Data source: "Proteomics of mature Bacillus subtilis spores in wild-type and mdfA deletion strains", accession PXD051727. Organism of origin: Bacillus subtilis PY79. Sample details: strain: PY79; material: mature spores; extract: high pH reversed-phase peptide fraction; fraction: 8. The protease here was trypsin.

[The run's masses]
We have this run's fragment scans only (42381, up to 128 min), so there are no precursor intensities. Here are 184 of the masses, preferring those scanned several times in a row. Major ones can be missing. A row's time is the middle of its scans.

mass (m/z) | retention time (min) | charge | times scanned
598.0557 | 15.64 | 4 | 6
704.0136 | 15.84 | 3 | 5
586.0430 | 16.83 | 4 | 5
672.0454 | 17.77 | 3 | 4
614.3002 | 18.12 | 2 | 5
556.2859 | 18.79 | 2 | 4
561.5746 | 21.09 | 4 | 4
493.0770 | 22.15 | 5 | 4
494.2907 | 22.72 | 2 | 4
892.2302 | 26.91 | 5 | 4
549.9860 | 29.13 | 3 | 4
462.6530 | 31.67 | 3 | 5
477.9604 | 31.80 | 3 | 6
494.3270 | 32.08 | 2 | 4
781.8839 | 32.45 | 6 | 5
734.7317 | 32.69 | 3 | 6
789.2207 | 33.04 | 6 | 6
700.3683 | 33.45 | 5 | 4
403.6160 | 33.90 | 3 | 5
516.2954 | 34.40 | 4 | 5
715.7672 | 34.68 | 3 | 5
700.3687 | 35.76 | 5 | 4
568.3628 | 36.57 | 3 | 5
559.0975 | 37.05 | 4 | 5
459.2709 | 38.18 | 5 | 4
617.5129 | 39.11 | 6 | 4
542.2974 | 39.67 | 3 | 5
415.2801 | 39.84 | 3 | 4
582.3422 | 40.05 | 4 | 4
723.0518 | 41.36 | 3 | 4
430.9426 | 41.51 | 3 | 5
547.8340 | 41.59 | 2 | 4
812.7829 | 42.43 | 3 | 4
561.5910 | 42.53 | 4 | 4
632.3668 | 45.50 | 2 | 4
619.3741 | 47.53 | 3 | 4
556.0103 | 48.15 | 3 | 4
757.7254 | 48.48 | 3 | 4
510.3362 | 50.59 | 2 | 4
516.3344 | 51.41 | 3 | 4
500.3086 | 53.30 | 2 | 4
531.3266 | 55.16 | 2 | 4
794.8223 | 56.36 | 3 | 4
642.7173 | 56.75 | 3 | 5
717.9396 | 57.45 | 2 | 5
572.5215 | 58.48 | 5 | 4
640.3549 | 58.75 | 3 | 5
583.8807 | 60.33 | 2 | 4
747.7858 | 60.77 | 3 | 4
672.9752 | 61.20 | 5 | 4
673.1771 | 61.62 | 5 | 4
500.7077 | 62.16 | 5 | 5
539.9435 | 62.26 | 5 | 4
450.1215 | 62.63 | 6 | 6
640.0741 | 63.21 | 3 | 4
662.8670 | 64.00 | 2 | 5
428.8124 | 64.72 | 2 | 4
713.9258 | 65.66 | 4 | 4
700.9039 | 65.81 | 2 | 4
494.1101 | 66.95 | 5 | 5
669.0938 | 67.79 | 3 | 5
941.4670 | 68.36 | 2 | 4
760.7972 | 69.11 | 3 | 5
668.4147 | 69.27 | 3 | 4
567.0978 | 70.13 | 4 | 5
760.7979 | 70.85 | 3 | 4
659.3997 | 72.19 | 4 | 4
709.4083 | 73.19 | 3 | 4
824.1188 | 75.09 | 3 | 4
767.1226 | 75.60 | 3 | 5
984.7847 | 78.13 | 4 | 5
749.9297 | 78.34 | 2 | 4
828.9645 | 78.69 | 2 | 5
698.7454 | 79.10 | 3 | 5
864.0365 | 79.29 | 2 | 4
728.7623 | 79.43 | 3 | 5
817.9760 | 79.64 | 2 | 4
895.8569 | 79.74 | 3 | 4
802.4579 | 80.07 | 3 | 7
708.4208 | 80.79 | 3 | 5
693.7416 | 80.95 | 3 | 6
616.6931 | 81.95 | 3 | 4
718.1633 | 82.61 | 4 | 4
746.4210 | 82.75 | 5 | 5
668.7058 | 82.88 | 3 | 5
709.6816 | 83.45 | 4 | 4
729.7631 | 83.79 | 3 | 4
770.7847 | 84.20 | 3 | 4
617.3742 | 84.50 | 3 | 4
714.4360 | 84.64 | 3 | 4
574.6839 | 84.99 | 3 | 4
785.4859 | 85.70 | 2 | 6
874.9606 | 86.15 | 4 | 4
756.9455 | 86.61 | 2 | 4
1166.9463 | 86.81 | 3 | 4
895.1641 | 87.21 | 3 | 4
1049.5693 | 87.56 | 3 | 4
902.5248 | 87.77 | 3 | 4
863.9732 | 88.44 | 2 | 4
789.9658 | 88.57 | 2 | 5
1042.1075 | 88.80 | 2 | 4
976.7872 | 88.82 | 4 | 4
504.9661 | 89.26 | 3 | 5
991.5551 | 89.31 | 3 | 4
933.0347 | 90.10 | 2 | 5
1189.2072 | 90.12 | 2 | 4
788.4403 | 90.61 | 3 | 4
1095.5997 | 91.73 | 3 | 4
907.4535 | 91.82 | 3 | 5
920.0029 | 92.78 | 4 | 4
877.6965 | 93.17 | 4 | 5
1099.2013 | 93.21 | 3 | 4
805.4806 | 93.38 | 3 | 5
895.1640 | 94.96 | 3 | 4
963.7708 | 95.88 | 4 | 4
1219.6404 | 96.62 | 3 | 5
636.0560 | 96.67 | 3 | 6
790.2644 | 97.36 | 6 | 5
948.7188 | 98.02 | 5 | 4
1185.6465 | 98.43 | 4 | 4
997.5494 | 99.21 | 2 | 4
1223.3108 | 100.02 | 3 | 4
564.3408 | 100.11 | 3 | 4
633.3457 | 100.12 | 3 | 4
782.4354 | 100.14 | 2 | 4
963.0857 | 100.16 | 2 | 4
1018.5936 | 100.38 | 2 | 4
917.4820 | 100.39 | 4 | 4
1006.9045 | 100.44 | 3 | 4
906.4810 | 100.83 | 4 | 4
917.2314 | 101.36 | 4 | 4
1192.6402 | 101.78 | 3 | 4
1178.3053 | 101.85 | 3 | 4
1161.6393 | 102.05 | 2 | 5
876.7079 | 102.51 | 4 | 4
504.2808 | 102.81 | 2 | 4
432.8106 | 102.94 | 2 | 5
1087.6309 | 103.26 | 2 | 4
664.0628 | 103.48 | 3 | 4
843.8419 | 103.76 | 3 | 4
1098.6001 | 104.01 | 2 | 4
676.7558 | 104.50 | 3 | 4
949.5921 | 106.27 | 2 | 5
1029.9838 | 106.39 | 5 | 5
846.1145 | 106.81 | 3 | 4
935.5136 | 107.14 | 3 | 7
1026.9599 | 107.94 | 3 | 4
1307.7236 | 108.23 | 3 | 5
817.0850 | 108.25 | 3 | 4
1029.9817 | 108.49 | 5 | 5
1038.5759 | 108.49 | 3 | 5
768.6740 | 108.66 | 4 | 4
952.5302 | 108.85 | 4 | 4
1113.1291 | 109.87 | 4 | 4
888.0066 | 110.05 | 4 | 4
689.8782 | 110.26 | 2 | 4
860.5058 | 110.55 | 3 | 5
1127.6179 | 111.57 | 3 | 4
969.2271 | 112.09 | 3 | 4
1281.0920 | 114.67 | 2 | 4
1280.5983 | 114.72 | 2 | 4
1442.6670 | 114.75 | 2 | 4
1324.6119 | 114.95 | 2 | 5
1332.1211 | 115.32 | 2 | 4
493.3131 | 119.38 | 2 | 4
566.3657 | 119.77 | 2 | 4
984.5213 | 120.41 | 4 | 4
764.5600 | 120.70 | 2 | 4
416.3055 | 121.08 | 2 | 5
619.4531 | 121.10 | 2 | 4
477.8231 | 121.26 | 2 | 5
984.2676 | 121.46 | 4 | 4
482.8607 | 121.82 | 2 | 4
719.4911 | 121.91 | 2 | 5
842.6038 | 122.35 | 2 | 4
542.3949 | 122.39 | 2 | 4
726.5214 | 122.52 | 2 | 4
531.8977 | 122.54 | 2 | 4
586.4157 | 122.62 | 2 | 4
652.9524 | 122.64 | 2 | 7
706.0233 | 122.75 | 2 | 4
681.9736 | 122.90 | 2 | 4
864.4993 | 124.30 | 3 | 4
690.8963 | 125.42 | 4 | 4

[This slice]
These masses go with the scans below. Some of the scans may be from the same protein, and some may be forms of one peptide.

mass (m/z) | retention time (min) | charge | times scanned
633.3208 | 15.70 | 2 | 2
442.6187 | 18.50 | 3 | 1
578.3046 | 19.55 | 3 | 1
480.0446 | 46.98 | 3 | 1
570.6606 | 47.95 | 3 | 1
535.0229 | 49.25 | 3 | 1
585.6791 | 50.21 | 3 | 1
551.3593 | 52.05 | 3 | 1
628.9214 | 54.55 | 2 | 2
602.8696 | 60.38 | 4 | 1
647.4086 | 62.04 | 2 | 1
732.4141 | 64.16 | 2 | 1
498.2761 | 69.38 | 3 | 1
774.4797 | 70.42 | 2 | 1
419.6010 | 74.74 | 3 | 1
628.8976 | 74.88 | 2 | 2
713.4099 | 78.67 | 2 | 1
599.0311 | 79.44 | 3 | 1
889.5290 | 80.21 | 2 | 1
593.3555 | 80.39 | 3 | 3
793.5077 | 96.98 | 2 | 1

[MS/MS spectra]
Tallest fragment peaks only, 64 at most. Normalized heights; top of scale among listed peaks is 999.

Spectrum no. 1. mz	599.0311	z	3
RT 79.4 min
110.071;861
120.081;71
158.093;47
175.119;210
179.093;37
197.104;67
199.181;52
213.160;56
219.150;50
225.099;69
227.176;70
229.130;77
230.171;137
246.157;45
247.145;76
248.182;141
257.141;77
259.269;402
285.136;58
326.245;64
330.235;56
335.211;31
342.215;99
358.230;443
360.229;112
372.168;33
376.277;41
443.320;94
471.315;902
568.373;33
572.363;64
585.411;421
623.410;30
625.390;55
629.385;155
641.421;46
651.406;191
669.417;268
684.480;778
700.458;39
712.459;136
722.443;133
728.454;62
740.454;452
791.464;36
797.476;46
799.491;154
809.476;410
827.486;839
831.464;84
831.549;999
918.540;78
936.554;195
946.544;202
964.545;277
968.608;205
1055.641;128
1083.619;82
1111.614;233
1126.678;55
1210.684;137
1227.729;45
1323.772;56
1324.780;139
Interpreted peaks: y1 at 175.119 | y2 at 246.157 | y5 at 585.411 | y6 at 684.480 | y7 at 831.549 | y8 at 968.608 | y9 at 1055.641 | y10 at 1126.678 | y11 at 1227.729 | y12 at 1324.780 | b1 at 358.230 | b2 at 471.315 | b3 at 568.373 | b4 at 669.417 | b5 at 740.454 | b6 at 827.486 | b7 at 964.545 | b8 at 1111.614 | b9 at 1210.684 | b10 at 1323.772 | y1-NH3 at 158.093 | y2-NH3 at 229.130 | y3-NH3 at 342.215 | b4-H2O at 651.406 | b5-H2O at 722.443 | b6-H2O at 809.476 | a1 at 330.235 | a2 at 443.320 | a4 at 641.421 | a5 at 712.459 | a6 at 799.491 | a7 at 936.554 | a8 at 1083.619 | internal-SH-CO at 197.104 | internal-LI-CO at 199.181 | internal-VL at 213.160 | internal-FV-CO at 219.150 | internal-SH at 225.099 | internal-LI at 227.176 | internal-FV at 247.145 | internal-HF-CO at 257.141 | internal-HF at 285.136 | internal-VLI at 326.245 | internal-FVL at 360.229 | internal-SHF at 372.168 | Imm-H at 110.071 | Imm-F at 120.081 | cleaved tag at 230.171
Ranked matches:
* [TMT6plex]-QLPTASHFVLILAR (99%)
Source protein: Putative NAD(P)H nitroreductase YfkO (yfkO, O34475)

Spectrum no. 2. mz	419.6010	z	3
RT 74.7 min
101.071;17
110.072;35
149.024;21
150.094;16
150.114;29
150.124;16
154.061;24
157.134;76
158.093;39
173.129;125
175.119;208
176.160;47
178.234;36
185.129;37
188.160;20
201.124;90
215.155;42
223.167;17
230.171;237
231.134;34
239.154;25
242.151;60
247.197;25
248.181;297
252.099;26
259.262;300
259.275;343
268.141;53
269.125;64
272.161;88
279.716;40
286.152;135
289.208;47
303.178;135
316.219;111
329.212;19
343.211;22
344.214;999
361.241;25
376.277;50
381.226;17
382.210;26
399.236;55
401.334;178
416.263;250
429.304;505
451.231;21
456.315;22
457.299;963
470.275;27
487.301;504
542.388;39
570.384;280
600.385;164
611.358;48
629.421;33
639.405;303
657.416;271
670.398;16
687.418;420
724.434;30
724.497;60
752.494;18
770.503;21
Interpreted peaks: y1 at 175.119 | y2 at 303.178 | y3 at 416.263 | y4 at 487.301 | y5 at 600.385 | y6 at 687.418 | b1 at 344.214 | b2 at 457.299 | b3 at 570.384 | b4 at 657.416 | b5 at 770.503 | y1-NH3 at 158.093 | y2-NH3 at 286.152 | y3-NH3 at 399.236 | y4-NH3 at 470.275 | b4-H2O at 639.405 | b5-H2O at 752.494 | a1 at 316.219 | a2 at 429.304 | a3 at 542.388 | a4 at 629.421 | internal-LA-CO at 157.134 | internal-LS-CO at 173.129 | internal-LA at 185.129 | internal-LS at 201.124 | internal-LQ at 242.151 | internal-SLA at 272.161 | Imm-Q at 101.071 | cleaved tag at 230.171
Ranked matches:
* [TMT6plex]-NILSLALQR (99%)
Source protein: Ribonuclease Y (rny, O31774)

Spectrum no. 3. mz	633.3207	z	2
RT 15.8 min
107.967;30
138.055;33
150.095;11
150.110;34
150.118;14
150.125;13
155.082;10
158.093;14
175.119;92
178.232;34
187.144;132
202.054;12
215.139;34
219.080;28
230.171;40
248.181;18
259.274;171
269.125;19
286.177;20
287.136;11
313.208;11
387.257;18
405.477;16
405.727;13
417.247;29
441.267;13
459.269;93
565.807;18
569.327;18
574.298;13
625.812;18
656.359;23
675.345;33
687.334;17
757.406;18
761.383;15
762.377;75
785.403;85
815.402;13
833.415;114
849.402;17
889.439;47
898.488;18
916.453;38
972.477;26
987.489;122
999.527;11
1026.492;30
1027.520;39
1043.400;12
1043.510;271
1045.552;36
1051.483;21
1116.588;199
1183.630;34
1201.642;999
Interpreted peaks: y1 at 175.119 | y3 at 417.247 | y6 at 761.383 | y7 at 889.439 | b5 at 849.402 | y1-NH3 at 158.093 | y2-NH3 at 287.136 | b2-CH4SO at 441.267 | b3-CH4SO at 569.327 | b4-CH4SO at 656.359 | b5-CH4SO at 785.403 | b6-CH4SO at 898.488 | cleaved tag at 230.171
Ranked matches:
* [TMT6plex]-M[Oxidation]QQSELER (90%)
Source protein: Ribonuclease Y (rny, O31774)

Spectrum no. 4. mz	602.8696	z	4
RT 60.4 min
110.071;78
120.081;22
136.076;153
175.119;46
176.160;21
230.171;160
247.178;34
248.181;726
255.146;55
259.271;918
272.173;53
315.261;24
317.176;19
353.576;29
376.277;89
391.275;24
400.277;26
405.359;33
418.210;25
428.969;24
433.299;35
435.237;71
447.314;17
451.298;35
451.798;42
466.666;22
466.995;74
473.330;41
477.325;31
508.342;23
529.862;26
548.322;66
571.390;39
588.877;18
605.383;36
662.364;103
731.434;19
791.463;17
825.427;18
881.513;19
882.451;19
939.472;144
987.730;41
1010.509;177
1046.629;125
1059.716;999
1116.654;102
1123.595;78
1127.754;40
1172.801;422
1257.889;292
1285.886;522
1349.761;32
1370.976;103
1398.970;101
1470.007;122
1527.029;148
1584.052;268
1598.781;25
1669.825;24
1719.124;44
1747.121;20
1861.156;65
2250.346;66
Interpreted peaks: y1 at 175.119 | y2 at 272.173 | y3 at 435.237 | y4 at 548.322 | y5 at 662.364 | y6 at 825.427 | y7 at 882.451 | y8 at 939.472 | y9 at 1010.509 | y10 at 1123.595 | y12 at 1349.761 | b3 at 1059.716 | b4 at 1172.801 | b5 at 1285.886 | b6 at 1398.970 | b6(3+) at 466.995 | b7 at 1470.007 | b8 at 1527.029 | b9 at 1584.052 | b10 at 1747.121 | b11 at 1861.156 | y2-NH3 at 255.146 | y3-NH3 at 418.210 | a5 at 1257.889 | a6 at 1370.976 | a10 at 1719.124 | Imm-Y at 136.076 | cleaved tag at 230.171
Ranked matches:
* [TMT6plex]-K[TMT6plex]K[TMT6plex]DIIIAGGYNIYPR (99%)
Source protein: Long-chain-fatty-acid--CoA ligase (lcfA, P94547)

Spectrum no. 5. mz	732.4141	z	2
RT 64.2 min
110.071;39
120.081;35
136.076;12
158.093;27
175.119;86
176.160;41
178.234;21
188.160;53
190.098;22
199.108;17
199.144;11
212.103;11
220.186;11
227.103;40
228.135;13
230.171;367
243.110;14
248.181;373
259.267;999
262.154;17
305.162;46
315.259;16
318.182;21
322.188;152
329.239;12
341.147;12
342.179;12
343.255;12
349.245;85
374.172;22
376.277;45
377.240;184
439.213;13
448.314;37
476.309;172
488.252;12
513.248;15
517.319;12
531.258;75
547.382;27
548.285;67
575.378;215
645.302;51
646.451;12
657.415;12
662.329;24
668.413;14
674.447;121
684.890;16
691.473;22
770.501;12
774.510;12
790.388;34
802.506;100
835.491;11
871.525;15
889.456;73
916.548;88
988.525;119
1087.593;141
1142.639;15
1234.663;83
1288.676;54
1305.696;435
Interpreted peaks: y1 at 175.119 | y2 at 322.188 | y4 at 548.285 | y5 at 662.329 | y6 at 790.388 | y7 at 889.456 | y8 at 988.525 | y9 at 1087.593 | b1 at 377.240 | b2 at 476.309 | b3 at 575.378 | b4 at 674.447 | b5 at 802.506 | b6 at 916.548 | b8 at 1142.639 | y1-NH3 at 158.093 | y2-NH3 at 305.162 | y4-NH3 at 531.258 | y5-NH3 at 645.302 | a1 at 349.245 | a2 at 448.314 | a3 at 547.382 | a4 at 646.451 | a5 at 774.510 | internal-NPE at 341.147 | internal-VQN at 342.179 | internal-PEF at 374.172 | Imm-F at 120.081 | cleaved tag at 230.171
Ranked matches:
* [TMT6plex]-FVVVQNPEFR (99%)
Source protein: Putative NAD(P)H nitroreductase YfkO (yfkO, O34475)

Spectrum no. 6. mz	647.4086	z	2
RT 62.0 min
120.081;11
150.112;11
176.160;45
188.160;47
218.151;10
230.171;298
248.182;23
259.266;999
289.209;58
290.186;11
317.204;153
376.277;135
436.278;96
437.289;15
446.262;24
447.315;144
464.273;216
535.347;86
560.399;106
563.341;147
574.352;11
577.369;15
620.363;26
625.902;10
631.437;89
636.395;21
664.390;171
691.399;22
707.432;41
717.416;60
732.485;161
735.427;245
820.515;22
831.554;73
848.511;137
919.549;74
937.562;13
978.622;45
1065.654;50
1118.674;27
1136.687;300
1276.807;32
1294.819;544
Interpreted peaks: y1 at 376.277 | y3 at 636.395 | y4 at 707.432 | y5 at 820.515 | b1 at 317.204 | a1 at 289.209 | cleaved tag at 230.171
Ranked matches:
* [TMT6plex]-SRLAPYK[TMT6plex] isolated at M+1 (85%)
Source protein: Long-chain-fatty-acid--CoA ligase (lcfA, P94547)

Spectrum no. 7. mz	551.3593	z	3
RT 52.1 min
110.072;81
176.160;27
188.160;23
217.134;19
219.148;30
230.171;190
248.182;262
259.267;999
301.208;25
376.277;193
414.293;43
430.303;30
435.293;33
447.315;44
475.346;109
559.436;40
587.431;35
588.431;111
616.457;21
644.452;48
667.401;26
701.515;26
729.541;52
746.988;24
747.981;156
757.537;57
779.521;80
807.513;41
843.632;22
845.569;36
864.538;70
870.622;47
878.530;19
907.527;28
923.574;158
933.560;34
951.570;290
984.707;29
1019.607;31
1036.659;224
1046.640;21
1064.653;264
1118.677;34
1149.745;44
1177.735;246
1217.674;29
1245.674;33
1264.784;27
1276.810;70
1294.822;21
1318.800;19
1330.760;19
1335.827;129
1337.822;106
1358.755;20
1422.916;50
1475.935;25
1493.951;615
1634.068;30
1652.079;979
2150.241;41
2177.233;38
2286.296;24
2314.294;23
Interpreted peaks: y1 at 376.277 | y2 at 475.346 | y3 at 588.431 | y4 at 701.515 | y6 at 845.569 | b1 at 587.431 | b2 at 644.452 | b3 at 807.513 | b4 at 864.538 | b5 at 951.570 | b6 at 1064.653 | b7 at 1177.735 | b8 at 1276.810 | b5-H2O at 933.560 | b6-H2O at 1046.640 | a1 at 559.436 | a2 at 616.457 | a3 at 779.521 | a5 at 923.574 | a6 at 1036.659 | a7 at 1149.745 | prec at 1652.079 | cleaved tag at 230.171
Ranked matches:
* [TMT6plex]-K[TMT6plex]GYGSILVK[TMT6plex] (99%)
Source protein: Uncharacterized N-acetyltransferase CgeE (cgeE, P42093)

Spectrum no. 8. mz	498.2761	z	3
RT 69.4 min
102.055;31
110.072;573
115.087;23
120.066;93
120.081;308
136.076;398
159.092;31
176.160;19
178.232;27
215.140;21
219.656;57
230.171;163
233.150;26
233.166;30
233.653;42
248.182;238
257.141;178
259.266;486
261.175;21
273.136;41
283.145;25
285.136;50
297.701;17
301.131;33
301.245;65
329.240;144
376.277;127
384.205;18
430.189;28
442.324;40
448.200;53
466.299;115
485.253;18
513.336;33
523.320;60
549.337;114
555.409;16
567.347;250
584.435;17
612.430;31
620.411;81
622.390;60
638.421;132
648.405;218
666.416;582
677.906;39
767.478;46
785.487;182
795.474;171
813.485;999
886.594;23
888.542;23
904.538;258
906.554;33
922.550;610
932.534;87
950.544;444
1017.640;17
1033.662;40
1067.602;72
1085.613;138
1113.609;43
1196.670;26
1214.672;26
Interpreted peaks: y1 at 120.066 | y2 at 233.150 | b1 at 329.240 | b2 at 466.299 | b2(2+) at 233.653 | b3 at 567.347 | b4 at 666.416 | b5 at 813.485 | b6 at 950.544 | b7 at 1113.609 | y1-H2O at 102.055 | y2-H2O at 215.140 | b3-H2O at 549.337 | b4-H2O at 648.405 | b5-H2O at 795.474 | b6-H2O at 932.534 | a1 at 301.245 | a4 at 638.421 | a5 at 785.487 | a6 at 922.550 | a7 at 1085.613 | internal-FH-CO at 257.141 | internal-HY-CO at 273.136 | internal-FH at 285.136 | internal-HY at 301.131 | internal-VFH at 384.205 | internal-FHY at 448.200 | internal-HTVF at 485.253 | Imm-H at 110.072 | Imm-F at 120.081 | Imm-Y at 136.076 | cleaved tag at 230.171
Ranked matches:
* [TMT6plex]-VHTVFHYFLT (99%)
Source protein: Uncharacterized N-acetyltransferase CgeE (cgeE, P42093)

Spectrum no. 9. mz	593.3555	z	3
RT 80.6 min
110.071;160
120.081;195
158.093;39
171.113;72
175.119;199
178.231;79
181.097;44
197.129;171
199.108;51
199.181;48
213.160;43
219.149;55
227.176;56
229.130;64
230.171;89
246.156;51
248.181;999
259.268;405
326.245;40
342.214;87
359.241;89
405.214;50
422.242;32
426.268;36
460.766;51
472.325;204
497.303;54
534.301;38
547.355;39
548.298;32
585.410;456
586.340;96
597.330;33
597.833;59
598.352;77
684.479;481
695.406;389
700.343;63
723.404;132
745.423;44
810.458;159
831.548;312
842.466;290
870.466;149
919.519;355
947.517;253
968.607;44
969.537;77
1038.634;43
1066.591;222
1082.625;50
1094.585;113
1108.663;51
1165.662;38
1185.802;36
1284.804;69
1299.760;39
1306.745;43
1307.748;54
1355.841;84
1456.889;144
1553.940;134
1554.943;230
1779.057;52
Compared with scan 1, this peptide measures about 17.03 Da lighter. Shared peaks include scan 1's y1, y2, y5, y6, y7 and y8. Moved by the same mass: scan 1's b6 to 810.458, b7 to 947.517, b8 to 1094.585, b10 to 1306.745.
Interpreted peaks: y1 at 175.119 | y2 at 246.156 | y3 at 359.241 | y4 at 472.325 | y5 at 585.410 | y6 at 684.479 | y7 at 831.548 | y8 at 968.607 | b6 at 810.458 | b7 at 947.517 | b8 at 1094.585 | b9(2+) at 597.330 | b10 at 1306.745 | y1-NH3 at 158.093 | y2-NH3 at 229.130 | y3-NH3 at 342.214 | y10-H2O at 1108.663 | y12-NH3 at 1307.748 | a7 at 919.519 | a8 at 1066.591 | internal-VLI at 326.245 | Imm-H at 110.071 | Imm-F at 120.081 | cleaved tag at 230.171
Ranked matches:
* [TMT6plex]-Q[Ammonia-loss]LPTASHFVLILAR (65%)
Source protein: Putative NAD(P)H nitroreductase YfkO (yfkO, O34475), if the peptide is right

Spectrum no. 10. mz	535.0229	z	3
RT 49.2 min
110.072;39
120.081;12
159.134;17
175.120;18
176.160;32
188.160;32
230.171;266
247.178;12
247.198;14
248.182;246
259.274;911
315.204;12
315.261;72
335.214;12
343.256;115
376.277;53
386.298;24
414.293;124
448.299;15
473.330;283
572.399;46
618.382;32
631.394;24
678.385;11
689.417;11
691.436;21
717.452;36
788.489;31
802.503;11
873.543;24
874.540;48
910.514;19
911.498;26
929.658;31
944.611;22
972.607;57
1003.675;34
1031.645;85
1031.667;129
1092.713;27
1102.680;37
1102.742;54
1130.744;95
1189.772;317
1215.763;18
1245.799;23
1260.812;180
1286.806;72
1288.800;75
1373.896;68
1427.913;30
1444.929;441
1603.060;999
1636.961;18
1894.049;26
Interpreted peaks: y1 at 376.277 | y2 at 473.330 | y3 at 572.399 | y4 at 929.658 | y5 at 1092.713 | y6 at 1189.772 | y7 at 1260.812 | b1 at 343.256 | b2 at 414.293 | b5 at 1031.667 | b6 at 1130.744 | a1 at 315.261 | a2 at 386.298 | a5 at 1003.675 | a6 at 1102.742 | prec at 1603.060 | internal-PYK[TMT6plex] at 618.382 | internal-APYK[TMT6plex] at 689.417 | internal-PYK[TMT6plex]V at 717.452 | cleaved tag at 230.171
Ranked matches:
* [TMT6plex]-LAPYK[TMT6plex]VPK[TMT6plex] (99%)
Source protein: Long-chain-fatty-acid--CoA ligase (lcfA, P94547)

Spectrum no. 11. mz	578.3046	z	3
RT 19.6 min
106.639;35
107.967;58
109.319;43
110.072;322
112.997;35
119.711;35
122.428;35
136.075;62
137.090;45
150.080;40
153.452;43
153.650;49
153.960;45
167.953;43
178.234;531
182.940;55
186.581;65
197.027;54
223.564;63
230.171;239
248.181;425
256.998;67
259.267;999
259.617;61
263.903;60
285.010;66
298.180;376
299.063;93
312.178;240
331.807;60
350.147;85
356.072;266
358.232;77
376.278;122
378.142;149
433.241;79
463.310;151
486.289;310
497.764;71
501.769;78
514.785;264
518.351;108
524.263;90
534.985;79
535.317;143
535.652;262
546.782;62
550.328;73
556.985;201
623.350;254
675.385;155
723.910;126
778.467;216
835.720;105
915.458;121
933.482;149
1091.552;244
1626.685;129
Interpreted peaks: y1 at 376.278 | y2 at 463.310 | b1 at 358.232 | b2 at 486.289 | b3 at 623.350 | b3(2+) at 312.178 | b5(2+) at 433.241 | b6(2+) at 497.764 | y6-CH4SO at 933.482 | y7-H2O(2+) at 546.782 | Imm-H at 110.072 | cleaved tag at 230.171
Ranked matches:
* [TMT6plex]-QQHIEEM[Oxidation]ESK[TMT6plex] (99%)
Source protein: Ribonuclease Y (rny, O31774)

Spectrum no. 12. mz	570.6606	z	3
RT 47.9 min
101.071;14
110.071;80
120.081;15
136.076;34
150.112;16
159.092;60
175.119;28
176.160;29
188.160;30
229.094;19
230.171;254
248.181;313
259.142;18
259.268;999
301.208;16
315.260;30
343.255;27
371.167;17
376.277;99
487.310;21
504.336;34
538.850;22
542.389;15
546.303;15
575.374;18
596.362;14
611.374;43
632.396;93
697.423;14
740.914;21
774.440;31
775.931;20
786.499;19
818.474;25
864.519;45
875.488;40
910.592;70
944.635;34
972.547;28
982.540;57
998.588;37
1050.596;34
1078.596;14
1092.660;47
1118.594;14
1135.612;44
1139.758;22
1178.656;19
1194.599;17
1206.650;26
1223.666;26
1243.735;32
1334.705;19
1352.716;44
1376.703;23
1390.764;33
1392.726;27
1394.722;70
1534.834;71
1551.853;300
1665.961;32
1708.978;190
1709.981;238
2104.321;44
Interpreted peaks: y1 at 376.277 | y2 at 504.336 | y3 at 575.374 | y4 at 632.396 | y5 at 818.474 | b1 at 343.255 | b6 at 1078.596 | b7 at 1135.612 | b8 at 1206.650 | b9 at 1334.705 | y2-NH3 at 487.310 | y8-NH3 at 1194.599 | b3-NH3 at 611.374 | b4-NH3 at 774.440 | b5-NH3 at 875.488 | b7-NH3 at 1118.594 | a1 at 315.260 | a6 at 1050.596 | a8 at 1178.656 | prec at 1709.981 | Imm-Q at 101.071 | Imm-Y at 136.076 | Imm-W at 159.092 | cleaved tag at 230.171
Ranked matches:
* [TMT6plex]-LREYTWGAQK[TMT6plex] (99%)
Source protein: Putative NAD(P)H nitroreductase YfkO (yfkO, O34475)

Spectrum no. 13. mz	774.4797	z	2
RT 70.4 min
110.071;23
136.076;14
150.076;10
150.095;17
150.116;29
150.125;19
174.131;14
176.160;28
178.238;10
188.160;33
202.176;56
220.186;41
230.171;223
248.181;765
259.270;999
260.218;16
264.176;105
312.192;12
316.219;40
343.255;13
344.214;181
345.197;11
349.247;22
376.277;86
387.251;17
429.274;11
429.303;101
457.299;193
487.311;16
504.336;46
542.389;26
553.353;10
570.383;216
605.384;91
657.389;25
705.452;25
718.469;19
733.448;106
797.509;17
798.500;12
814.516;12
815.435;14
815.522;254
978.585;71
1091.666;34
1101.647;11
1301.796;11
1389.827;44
Interpreted peaks: y1 at 376.277 | y2 at 504.336 | y3 at 605.384 | y4 at 718.469 | y5 at 815.522 | y6 at 978.585 | y7 at 1091.666 | b1 at 344.214 | b2 at 457.299 | b3 at 570.383 | b4 at 733.448 | y2-NH3 at 487.311 | y5-H2O at 797.509 | y5-NH3 at 798.500 | b3-NH3 at 553.353 | a1 at 316.219 | a2 at 429.303 | a3 at 542.389 | a4 at 705.452 | internal-PLT at 312.192 | Imm-Y at 136.076 | cleaved tag at 230.171
Ranked matches:
* [TMT6plex]-NILYPLTQK[TMT6plex] (99%)
Source protein: Long-chain-fatty-acid--CoA ligase (lcfA, P94547)

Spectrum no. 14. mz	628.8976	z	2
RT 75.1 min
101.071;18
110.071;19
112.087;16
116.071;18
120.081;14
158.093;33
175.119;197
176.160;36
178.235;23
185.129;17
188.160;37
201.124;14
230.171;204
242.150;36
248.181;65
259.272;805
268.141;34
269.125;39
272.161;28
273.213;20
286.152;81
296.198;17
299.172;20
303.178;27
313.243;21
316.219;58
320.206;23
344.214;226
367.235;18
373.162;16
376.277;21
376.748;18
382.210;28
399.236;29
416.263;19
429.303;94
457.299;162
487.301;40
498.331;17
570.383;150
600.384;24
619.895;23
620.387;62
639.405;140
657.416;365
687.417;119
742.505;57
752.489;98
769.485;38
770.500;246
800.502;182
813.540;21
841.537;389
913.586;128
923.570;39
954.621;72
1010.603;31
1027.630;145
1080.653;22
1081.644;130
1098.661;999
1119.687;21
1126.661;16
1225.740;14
The same neutral mass as scan 2, in a different charge state and at about the same time. The peaks in common include that scan's b4, b5, y1, y2, y3, y4, y5 and y6.
Interpreted peaks: y1 at 175.119 | y2 at 303.178 | y3 at 416.263 | y4 at 487.301 | y5 at 600.384 | y6 at 687.417 | y7 at 800.502 | y8 at 913.586 | b1 at 344.214 | b2 at 457.299 | b3 at 570.383 | b4 at 657.416 | b5 at 770.500 | b6 at 841.537 | b7 at 954.621 | y1-NH3 at 158.093 | y2-NH3 at 286.152 | y3-NH3 at 399.236 | b4-H2O at 639.405 | b5-H2O at 752.489 | a1 at 316.219 | a2 at 429.303 | a5 at 742.505 | a6 at 813.540 | prec-H2O(2+) at 619.895 | prec-NH3(2+) at 620.387 | internal-LA at 185.129 | internal-LS at 201.124 | internal-LQ at 242.150 | internal-SLA at 272.161 | Imm-Q at 101.071 | Imm-R-NH3 at 112.087 | cleaved tag at 230.171
Ranked matches:
* [TMT6plex]-NILSLALQR (99%)
Source protein: Ribonuclease Y (rny, O31774)

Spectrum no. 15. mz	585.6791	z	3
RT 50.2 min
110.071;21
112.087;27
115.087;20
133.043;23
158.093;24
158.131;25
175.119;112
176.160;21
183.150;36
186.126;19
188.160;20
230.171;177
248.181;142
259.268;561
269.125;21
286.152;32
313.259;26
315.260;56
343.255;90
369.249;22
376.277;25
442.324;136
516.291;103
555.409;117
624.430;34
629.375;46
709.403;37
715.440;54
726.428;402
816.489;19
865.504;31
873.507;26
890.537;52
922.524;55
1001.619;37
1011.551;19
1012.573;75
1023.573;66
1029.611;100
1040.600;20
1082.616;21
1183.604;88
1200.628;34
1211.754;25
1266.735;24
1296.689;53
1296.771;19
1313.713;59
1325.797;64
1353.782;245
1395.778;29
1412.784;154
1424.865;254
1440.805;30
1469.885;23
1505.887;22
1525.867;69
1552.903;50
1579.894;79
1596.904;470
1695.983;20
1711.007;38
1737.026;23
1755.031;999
Interpreted peaks: y1 at 175.119 | y5 at 516.291 | y6 at 629.375 | y7 at 726.428 | y10 at 1040.600 | y11 at 1200.628 | y12 at 1313.713 | y13 at 1412.784 | b1 at 343.255 | b2 at 442.324 | b3 at 555.409 | b4 at 715.440 | b5 at 816.489 | b6 at 873.507 | b7 at 1029.611 | b10 at 1296.771 | b11 at 1353.782 | y1-NH3 at 158.093 | y2-NH3 at 286.152 | y7-NH3 at 709.403 | y8-NH3 at 865.504 | y9-NH3 at 922.524 | y10-NH3 at 1023.573 | y11-NH3 at 1183.604 | y12-NH3 at 1296.689 | a1 at 315.260 | a7 at 1001.619 | a11 at 1325.797 | prec at 1755.031 | Imm-R-NH3 at 112.087 | Imm-C(cam) at 133.043 | cleaved tag at 230.171
Ranked matches:
* [TMT6plex]-IVLC[Carbamidomethyl]TGRPIGGVQR (99%)
Source protein: Putative phosphatase YxeH (yxeH, P54947)

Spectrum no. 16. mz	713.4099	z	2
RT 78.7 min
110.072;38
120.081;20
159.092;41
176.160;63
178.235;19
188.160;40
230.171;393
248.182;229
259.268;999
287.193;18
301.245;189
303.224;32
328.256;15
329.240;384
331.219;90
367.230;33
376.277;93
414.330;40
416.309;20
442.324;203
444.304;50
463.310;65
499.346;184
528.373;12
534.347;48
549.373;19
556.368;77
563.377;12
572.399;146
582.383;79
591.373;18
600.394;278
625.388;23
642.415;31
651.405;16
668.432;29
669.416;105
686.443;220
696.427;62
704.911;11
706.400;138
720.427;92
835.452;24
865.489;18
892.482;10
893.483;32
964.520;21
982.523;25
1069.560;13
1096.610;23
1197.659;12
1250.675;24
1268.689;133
Interpreted peaks: y1 at 376.277 | y2 at 463.310 | y3 at 534.347 | y4 at 720.427 | y5 at 835.452 | y6 at 982.523 | b1 at 331.219 | b2 at 444.304 | b3 at 591.373 | b4 at 706.400 | b5 at 892.482 | y6-H2O at 964.520 | a1 at 303.224 | a2 at 416.309 | a3 at 563.377 | Imm-F at 120.081 | Imm-W at 159.092 | cleaved tag at 230.171
Ranked matches:
* [TMT6plex]-TLFDWASK[TMT6plex] (99%)
Source protein: Putative NAD(P)H nitroreductase YfkO (yfkO, O34475)

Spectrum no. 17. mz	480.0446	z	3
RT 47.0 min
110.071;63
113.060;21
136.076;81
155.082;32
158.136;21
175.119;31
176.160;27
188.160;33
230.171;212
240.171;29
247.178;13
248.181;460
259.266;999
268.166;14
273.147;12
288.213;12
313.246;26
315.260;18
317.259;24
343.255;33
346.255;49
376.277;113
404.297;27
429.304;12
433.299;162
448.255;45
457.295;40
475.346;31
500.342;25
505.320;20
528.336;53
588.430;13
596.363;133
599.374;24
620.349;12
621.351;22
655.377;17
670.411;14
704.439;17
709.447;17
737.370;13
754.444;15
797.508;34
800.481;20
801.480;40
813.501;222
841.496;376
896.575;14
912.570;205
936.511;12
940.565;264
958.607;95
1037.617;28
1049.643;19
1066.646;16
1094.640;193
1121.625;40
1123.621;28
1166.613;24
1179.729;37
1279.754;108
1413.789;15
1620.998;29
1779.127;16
Interpreted peaks: -
Ranked matches: unknown

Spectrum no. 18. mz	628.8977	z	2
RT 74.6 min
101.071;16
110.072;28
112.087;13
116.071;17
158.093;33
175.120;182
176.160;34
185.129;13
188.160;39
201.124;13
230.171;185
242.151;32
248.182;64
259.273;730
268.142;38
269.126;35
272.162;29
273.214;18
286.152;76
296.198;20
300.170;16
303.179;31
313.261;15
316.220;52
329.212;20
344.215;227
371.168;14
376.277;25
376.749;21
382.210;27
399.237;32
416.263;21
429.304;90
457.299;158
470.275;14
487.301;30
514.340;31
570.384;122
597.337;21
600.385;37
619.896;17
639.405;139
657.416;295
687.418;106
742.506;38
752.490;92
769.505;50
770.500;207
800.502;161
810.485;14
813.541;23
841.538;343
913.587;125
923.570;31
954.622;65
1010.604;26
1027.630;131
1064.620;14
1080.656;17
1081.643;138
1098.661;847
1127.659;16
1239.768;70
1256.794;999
The same precursor as scan 14. The peaks in common include scan 14's y1, y2, y3, y4, y5, y6, y7 and y8.
Interpreted peaks: y1 at 175.120 | y2 at 303.179 | y3 at 416.263 | y4 at 487.301 | y5 at 600.385 | y6 at 687.418 | y7 at 800.502 | y8 at 913.587 | b1 at 344.215 | b2 at 457.299 | b3 at 570.384 | b4 at 657.416 | b5 at 770.500 | b6 at 841.538 | b7 at 954.622 | y1-NH3 at 158.093 | y2-NH3 at 286.152 | y3-NH3 at 399.237 | y4-NH3 at 470.275 | b4-H2O at 639.405 | b5-H2O at 752.490 | a1 at 316.220 | a2 at 429.304 | a5 at 742.506 | a6 at 813.541 | prec-H2O(2+) at 619.896 | prec at 1256.794 | internal-LA at 185.129 | internal-LS at 201.124 | internal-LQ at 242.151 | internal-SLA at 272.162 | Imm-Q at 101.071 | Imm-R-NH3 at 112.087 | cleaved tag at 230.171
Ranked matches:
* [TMT6plex]-NILSLALQR (99%)
Source protein: Ribonuclease Y (rny, O31774)

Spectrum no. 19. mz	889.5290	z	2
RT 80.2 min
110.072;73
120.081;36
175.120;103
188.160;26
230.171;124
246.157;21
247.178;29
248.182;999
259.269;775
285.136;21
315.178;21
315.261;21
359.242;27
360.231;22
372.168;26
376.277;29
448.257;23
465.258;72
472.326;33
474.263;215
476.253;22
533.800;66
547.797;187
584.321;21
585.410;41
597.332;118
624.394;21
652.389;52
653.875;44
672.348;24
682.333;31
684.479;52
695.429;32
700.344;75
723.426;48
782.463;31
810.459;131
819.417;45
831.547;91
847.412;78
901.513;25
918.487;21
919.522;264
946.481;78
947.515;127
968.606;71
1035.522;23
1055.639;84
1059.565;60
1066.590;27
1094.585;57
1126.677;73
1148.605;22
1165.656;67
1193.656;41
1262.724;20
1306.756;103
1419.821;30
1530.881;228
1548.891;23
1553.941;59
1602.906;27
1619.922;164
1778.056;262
Compared with scan 1, this peptide measures about 17.03 Da lighter. The peaks in common include scan 1's y1, y2, y5, y6, y7, y8, y9 and y10. Shifted by that mass: scan 1's b4 to 652.389, b5 to 723.426, b6 to 810.459, b7 to 947.515, b8 to 1094.585.
Interpreted peaks: y1 at 175.120 | y2 at 246.157 | y3 at 359.242 | y4 at 472.326 | y5 at 585.410 | y6 at 684.479 | y7 at 831.547 | y8 at 968.606 | y9 at 1055.639 | y10 at 1126.677 | b4 at 652.389 | b5 at 723.426 | b6 at 810.459 | b7 at 947.515 | b7(2+) at 474.263 | b8 at 1094.585 | b8(2+) at 547.797 | b9 at 1193.656 | b9(2+) at 597.332 | b10(2+) at 653.875 | b11 at 1419.821 | b7-H2O(2+) at 465.258 | a4 at 624.394 | a5 at 695.429 | a6 at 782.463 | a7 at 919.522 | a8 at 1066.590 | a9 at 1165.656 | prec at 1778.056 | internal-FVL at 360.231 | internal-SHF at 372.168 | Imm-H at 110.072 | Imm-F at 120.081 | cleaved tag at 230.171
Ranked matches:
* [TMT6plex]-Q[Ammonia-loss]LPTASHFVLILAR (70%)
Source protein: Putative NAD(P)H nitroreductase YfkO (yfkO, O34475), if the peptide is right

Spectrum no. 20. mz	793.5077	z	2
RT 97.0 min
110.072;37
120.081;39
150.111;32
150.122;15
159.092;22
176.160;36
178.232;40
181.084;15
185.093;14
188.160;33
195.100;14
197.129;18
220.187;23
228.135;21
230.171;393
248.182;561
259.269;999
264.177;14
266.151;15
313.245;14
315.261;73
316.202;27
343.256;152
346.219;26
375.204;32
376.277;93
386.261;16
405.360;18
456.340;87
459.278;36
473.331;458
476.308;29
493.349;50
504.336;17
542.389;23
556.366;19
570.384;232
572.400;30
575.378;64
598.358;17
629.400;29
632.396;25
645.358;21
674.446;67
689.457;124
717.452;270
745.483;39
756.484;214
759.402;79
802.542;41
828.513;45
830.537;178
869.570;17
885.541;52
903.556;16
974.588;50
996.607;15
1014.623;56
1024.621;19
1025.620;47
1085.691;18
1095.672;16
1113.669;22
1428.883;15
Interpreted peaks: y1 at 376.277 | y2 at 473.331 | y3 at 572.400 | y5 at 756.484 | y6 at 869.570 | b1 at 343.256 | b2 at 456.340 | b3 at 570.384 | b4 at 717.452 | b5 at 830.537 | b7 at 1014.623 | b7-H2O at 996.607 | b8-H2O at 1095.672 | a1 at 315.261 | a3 at 542.389 | a4 at 689.457 | a5 at 802.542 | internal-LNF at 375.204 | Imm-F at 120.081 | cleaved tag at 230.171
Ranked matches:
* [TMT6plex]-LLNFLPSVPK[TMT6plex] (99%)
Source protein: Uncharacterized N-acetyltransferase CgeE (cgeE, P42093)

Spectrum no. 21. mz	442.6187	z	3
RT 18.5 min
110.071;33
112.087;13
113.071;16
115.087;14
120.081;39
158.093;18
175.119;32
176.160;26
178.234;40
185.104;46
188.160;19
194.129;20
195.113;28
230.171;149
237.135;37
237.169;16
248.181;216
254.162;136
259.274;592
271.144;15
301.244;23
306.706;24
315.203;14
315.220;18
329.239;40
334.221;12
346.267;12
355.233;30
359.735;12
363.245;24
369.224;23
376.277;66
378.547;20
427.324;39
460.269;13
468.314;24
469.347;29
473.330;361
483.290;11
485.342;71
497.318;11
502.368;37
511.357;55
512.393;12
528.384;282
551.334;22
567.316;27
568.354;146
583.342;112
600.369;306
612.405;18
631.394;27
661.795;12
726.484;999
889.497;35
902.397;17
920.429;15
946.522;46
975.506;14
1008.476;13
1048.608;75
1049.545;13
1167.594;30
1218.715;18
Interpreted peaks: y1 at 376.277 | y2 at 473.330 | y2(2+) at 237.169 | y3(2+) at 315.220 | y4 at 726.484 | b1 at 329.239 | b2 at 485.342 | b3 at 600.369 | y3-NH3 at 612.405 | y3-NH3(2+) at 306.706 | y4-NH3(2+) at 355.233 | b2-NH3 at 468.314 | b3-NH3 at 583.342 | a1 at 301.244 | internal-PR at 254.162 | Imm-R-NH3 at 112.087 | cleaved tag at 230.171
Ranked matches:
* [TMT6plex]-VRDPRPK[TMT6plex] (99%)
Source protein: Putative NAD(P)H nitroreductase YfkO (yfkO, O34475)

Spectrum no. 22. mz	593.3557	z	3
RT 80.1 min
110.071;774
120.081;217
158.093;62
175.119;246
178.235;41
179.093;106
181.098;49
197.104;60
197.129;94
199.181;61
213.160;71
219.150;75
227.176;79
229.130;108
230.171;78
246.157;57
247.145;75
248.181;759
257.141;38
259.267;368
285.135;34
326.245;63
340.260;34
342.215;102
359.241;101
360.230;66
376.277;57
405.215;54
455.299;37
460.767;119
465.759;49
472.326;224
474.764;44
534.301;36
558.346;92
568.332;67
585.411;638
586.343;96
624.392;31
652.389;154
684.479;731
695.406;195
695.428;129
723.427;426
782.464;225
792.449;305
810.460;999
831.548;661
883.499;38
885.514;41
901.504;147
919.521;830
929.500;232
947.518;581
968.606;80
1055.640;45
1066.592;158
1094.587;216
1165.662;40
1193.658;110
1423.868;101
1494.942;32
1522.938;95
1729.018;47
Against scan 1, this peptide measures about 17.03 Da lighter. The peaks in common include that scan's y1, y2, y5, y6, y7, y8 and y9. Shifted by that mass: that scan's b4 to 652.389, b5 to 723.427, b6 to 810.460, b7 to 947.518, b8 to 1094.587.
Interpreted peaks: y1 at 175.119 | y2 at 246.157 | y3 at 359.241 | y4 at 472.326 | y5 at 585.411 | y6 at 684.479 | y7 at 831.548 | y8 at 968.606 | y9 at 1055.640 | b4 at 652.389 | b5 at 723.427 | b6 at 810.460 | b7 at 947.518 | b8 at 1094.587 | b9 at 1193.658 | y1-NH3 at 158.093 | y2-NH3 at 229.130 | y3-NH3 at 342.215 | y4-NH3 at 455.299 | b6-H2O at 792.449 | b7-H2O at 929.500 | a4 at 624.392 | a5 at 695.428 | a6 at 782.464 | a7 at 919.521 | a8 at 1066.592 | a9 at 1165.662 | internal-LI-CO at 199.181 | internal-VL at 213.160 | internal-FV-CO at 219.150 | internal-LI at 227.176 | internal-FV at 247.145 | internal-HF-CO at 257.141 | internal-HF at 285.135 | internal-VLI at 326.245 | internal-LIL at 340.260 | internal-FVL at 360.230 | Imm-H at 110.071 | Imm-F at 120.081 | cleaved tag at 230.171
Ranked matches:
* [TMT6plex]-Q[Ammonia-loss]LPTASHFVLILAR (70%)
Source protein: Putative NAD(P)H nitroreductase YfkO (yfkO, O34475), if the peptide is right

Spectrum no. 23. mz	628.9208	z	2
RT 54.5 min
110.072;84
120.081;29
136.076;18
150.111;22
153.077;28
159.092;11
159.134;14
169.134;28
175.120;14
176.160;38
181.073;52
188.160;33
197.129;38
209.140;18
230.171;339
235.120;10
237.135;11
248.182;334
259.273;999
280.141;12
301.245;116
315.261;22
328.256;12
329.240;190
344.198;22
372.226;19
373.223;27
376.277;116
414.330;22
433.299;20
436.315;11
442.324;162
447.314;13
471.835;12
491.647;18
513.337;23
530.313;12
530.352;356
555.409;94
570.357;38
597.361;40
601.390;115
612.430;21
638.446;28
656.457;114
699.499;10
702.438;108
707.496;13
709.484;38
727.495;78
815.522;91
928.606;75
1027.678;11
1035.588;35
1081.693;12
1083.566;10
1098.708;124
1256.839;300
Interpreted peaks: y1 at 376.277 | y2 at 433.299 | y3 at 530.352 | y4 at 601.390 | y5 at 702.438 | y6 at 815.522 | y7 at 928.606 | b1 at 329.240 | b2 at 442.324 | b3 at 555.409 | b4 at 656.457 | b5 at 727.495 | b4-H2O at 638.446 | b5-H2O at 709.484 | a1 at 301.245 | a2 at 414.330 | a5 at 699.499 | prec at 1256.839 | cleaved tag at 230.171
Ranked matches:
* [TMT6plex]-VILTAPGK[TMT6plex] (99%)
Source protein: Glyceraldehyde-3-phosphate dehydrogenase 2 (gapB, O34425)

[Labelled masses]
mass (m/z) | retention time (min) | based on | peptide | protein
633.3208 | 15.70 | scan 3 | [TMT6plex]-M[Oxidation]QQSELER | rny
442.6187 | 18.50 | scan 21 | [TMT6plex]-VRDPRPK[TMT6plex] | yfkO
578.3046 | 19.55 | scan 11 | [TMT6plex]-QQHIEEM[Oxidation]ESK[TMT6plex] | rny
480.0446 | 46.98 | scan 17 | unknown | -
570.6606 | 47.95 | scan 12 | [TMT6plex]-LREYTWGAQK[TMT6plex] | yfkO
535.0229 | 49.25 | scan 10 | [TMT6plex]-LAPYK[TMT6plex]VPK[TMT6plex] | lcfA
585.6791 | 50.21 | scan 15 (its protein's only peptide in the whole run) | [TMT6plex]-IVLC[Carbamidomethyl]TGRPIGGVQR | yxeH (rests on one peptide)
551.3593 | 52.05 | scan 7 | [TMT6plex]-K[TMT6plex]GYGSILVK[TMT6plex] | cgeE
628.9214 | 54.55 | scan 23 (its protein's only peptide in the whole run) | [TMT6plex]-VILTAPGK[TMT6plex] | gapB (rests on one peptide)
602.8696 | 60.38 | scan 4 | [TMT6plex]-K[TMT6plex]K[TMT6plex]DIIIAGGYNIYPR | lcfA
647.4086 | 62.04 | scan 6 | [TMT6plex]-SRLAPYK[TMT6plex] isolated at M+1 | lcfA
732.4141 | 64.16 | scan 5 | [TMT6plex]-FVVVQNPEFR | yfkO
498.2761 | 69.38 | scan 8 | [TMT6plex]-VHTVFHYFLT | cgeE
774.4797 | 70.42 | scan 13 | [TMT6plex]-NILYPLTQK[TMT6plex] | lcfA
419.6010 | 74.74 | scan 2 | [TMT6plex]-NILSLALQR | rny
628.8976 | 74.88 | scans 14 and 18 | [TMT6plex]-NILSLALQR | rny
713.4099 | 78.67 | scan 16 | [TMT6plex]-TLFDWASK[TMT6plex] | yfkO
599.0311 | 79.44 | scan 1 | [TMT6plex]-QLPTASHFVLILAR | yfkO
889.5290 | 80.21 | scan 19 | [TMT6plex]-Q[Ammonia-loss]LPTASHFVLILAR (uncertain) | yfkO, if the peptide is right
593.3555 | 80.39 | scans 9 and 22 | [TMT6plex]-Q[Ammonia-loss]LPTASHFVLILAR (uncertain) | yfkO, if the peptide is right
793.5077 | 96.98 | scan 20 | [TMT6plex]-LLNFLPSVPK[TMT6plex] | cgeE

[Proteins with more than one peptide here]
- Scans 1, 5, 12, 16 and 21: 5 peptides of Putative NAD(P)H nitroreductase YfkO (yfkO, O34475). These scans cover residues 53-62, 65-88, 138-145 and 203-209 of its 221 residues. Scans 9, 19 and 22 may belong here too.
- Scans 2, 3, 11, 14 and 18: 3 peptides of Ribonuclease Y (rny, O31774). These scans cover residues 123-132, 139-146 and 192-200 of its 520 residues.
- Scans 4, 6, 10 and 13: 4 peptides of Long-chain-fatty-acid--CoA ligase (lcfA, P94547). These scans cover residues 161-169, 453-467 and 519-528 of its 560 residues.
- Scans 7, 8 and 20: 3 peptides of Uncharacterized N-acetyltransferase CgeE (cgeE, P42093). These scans cover residues 53-62, 203-211 and 250-259 of its 259 residues.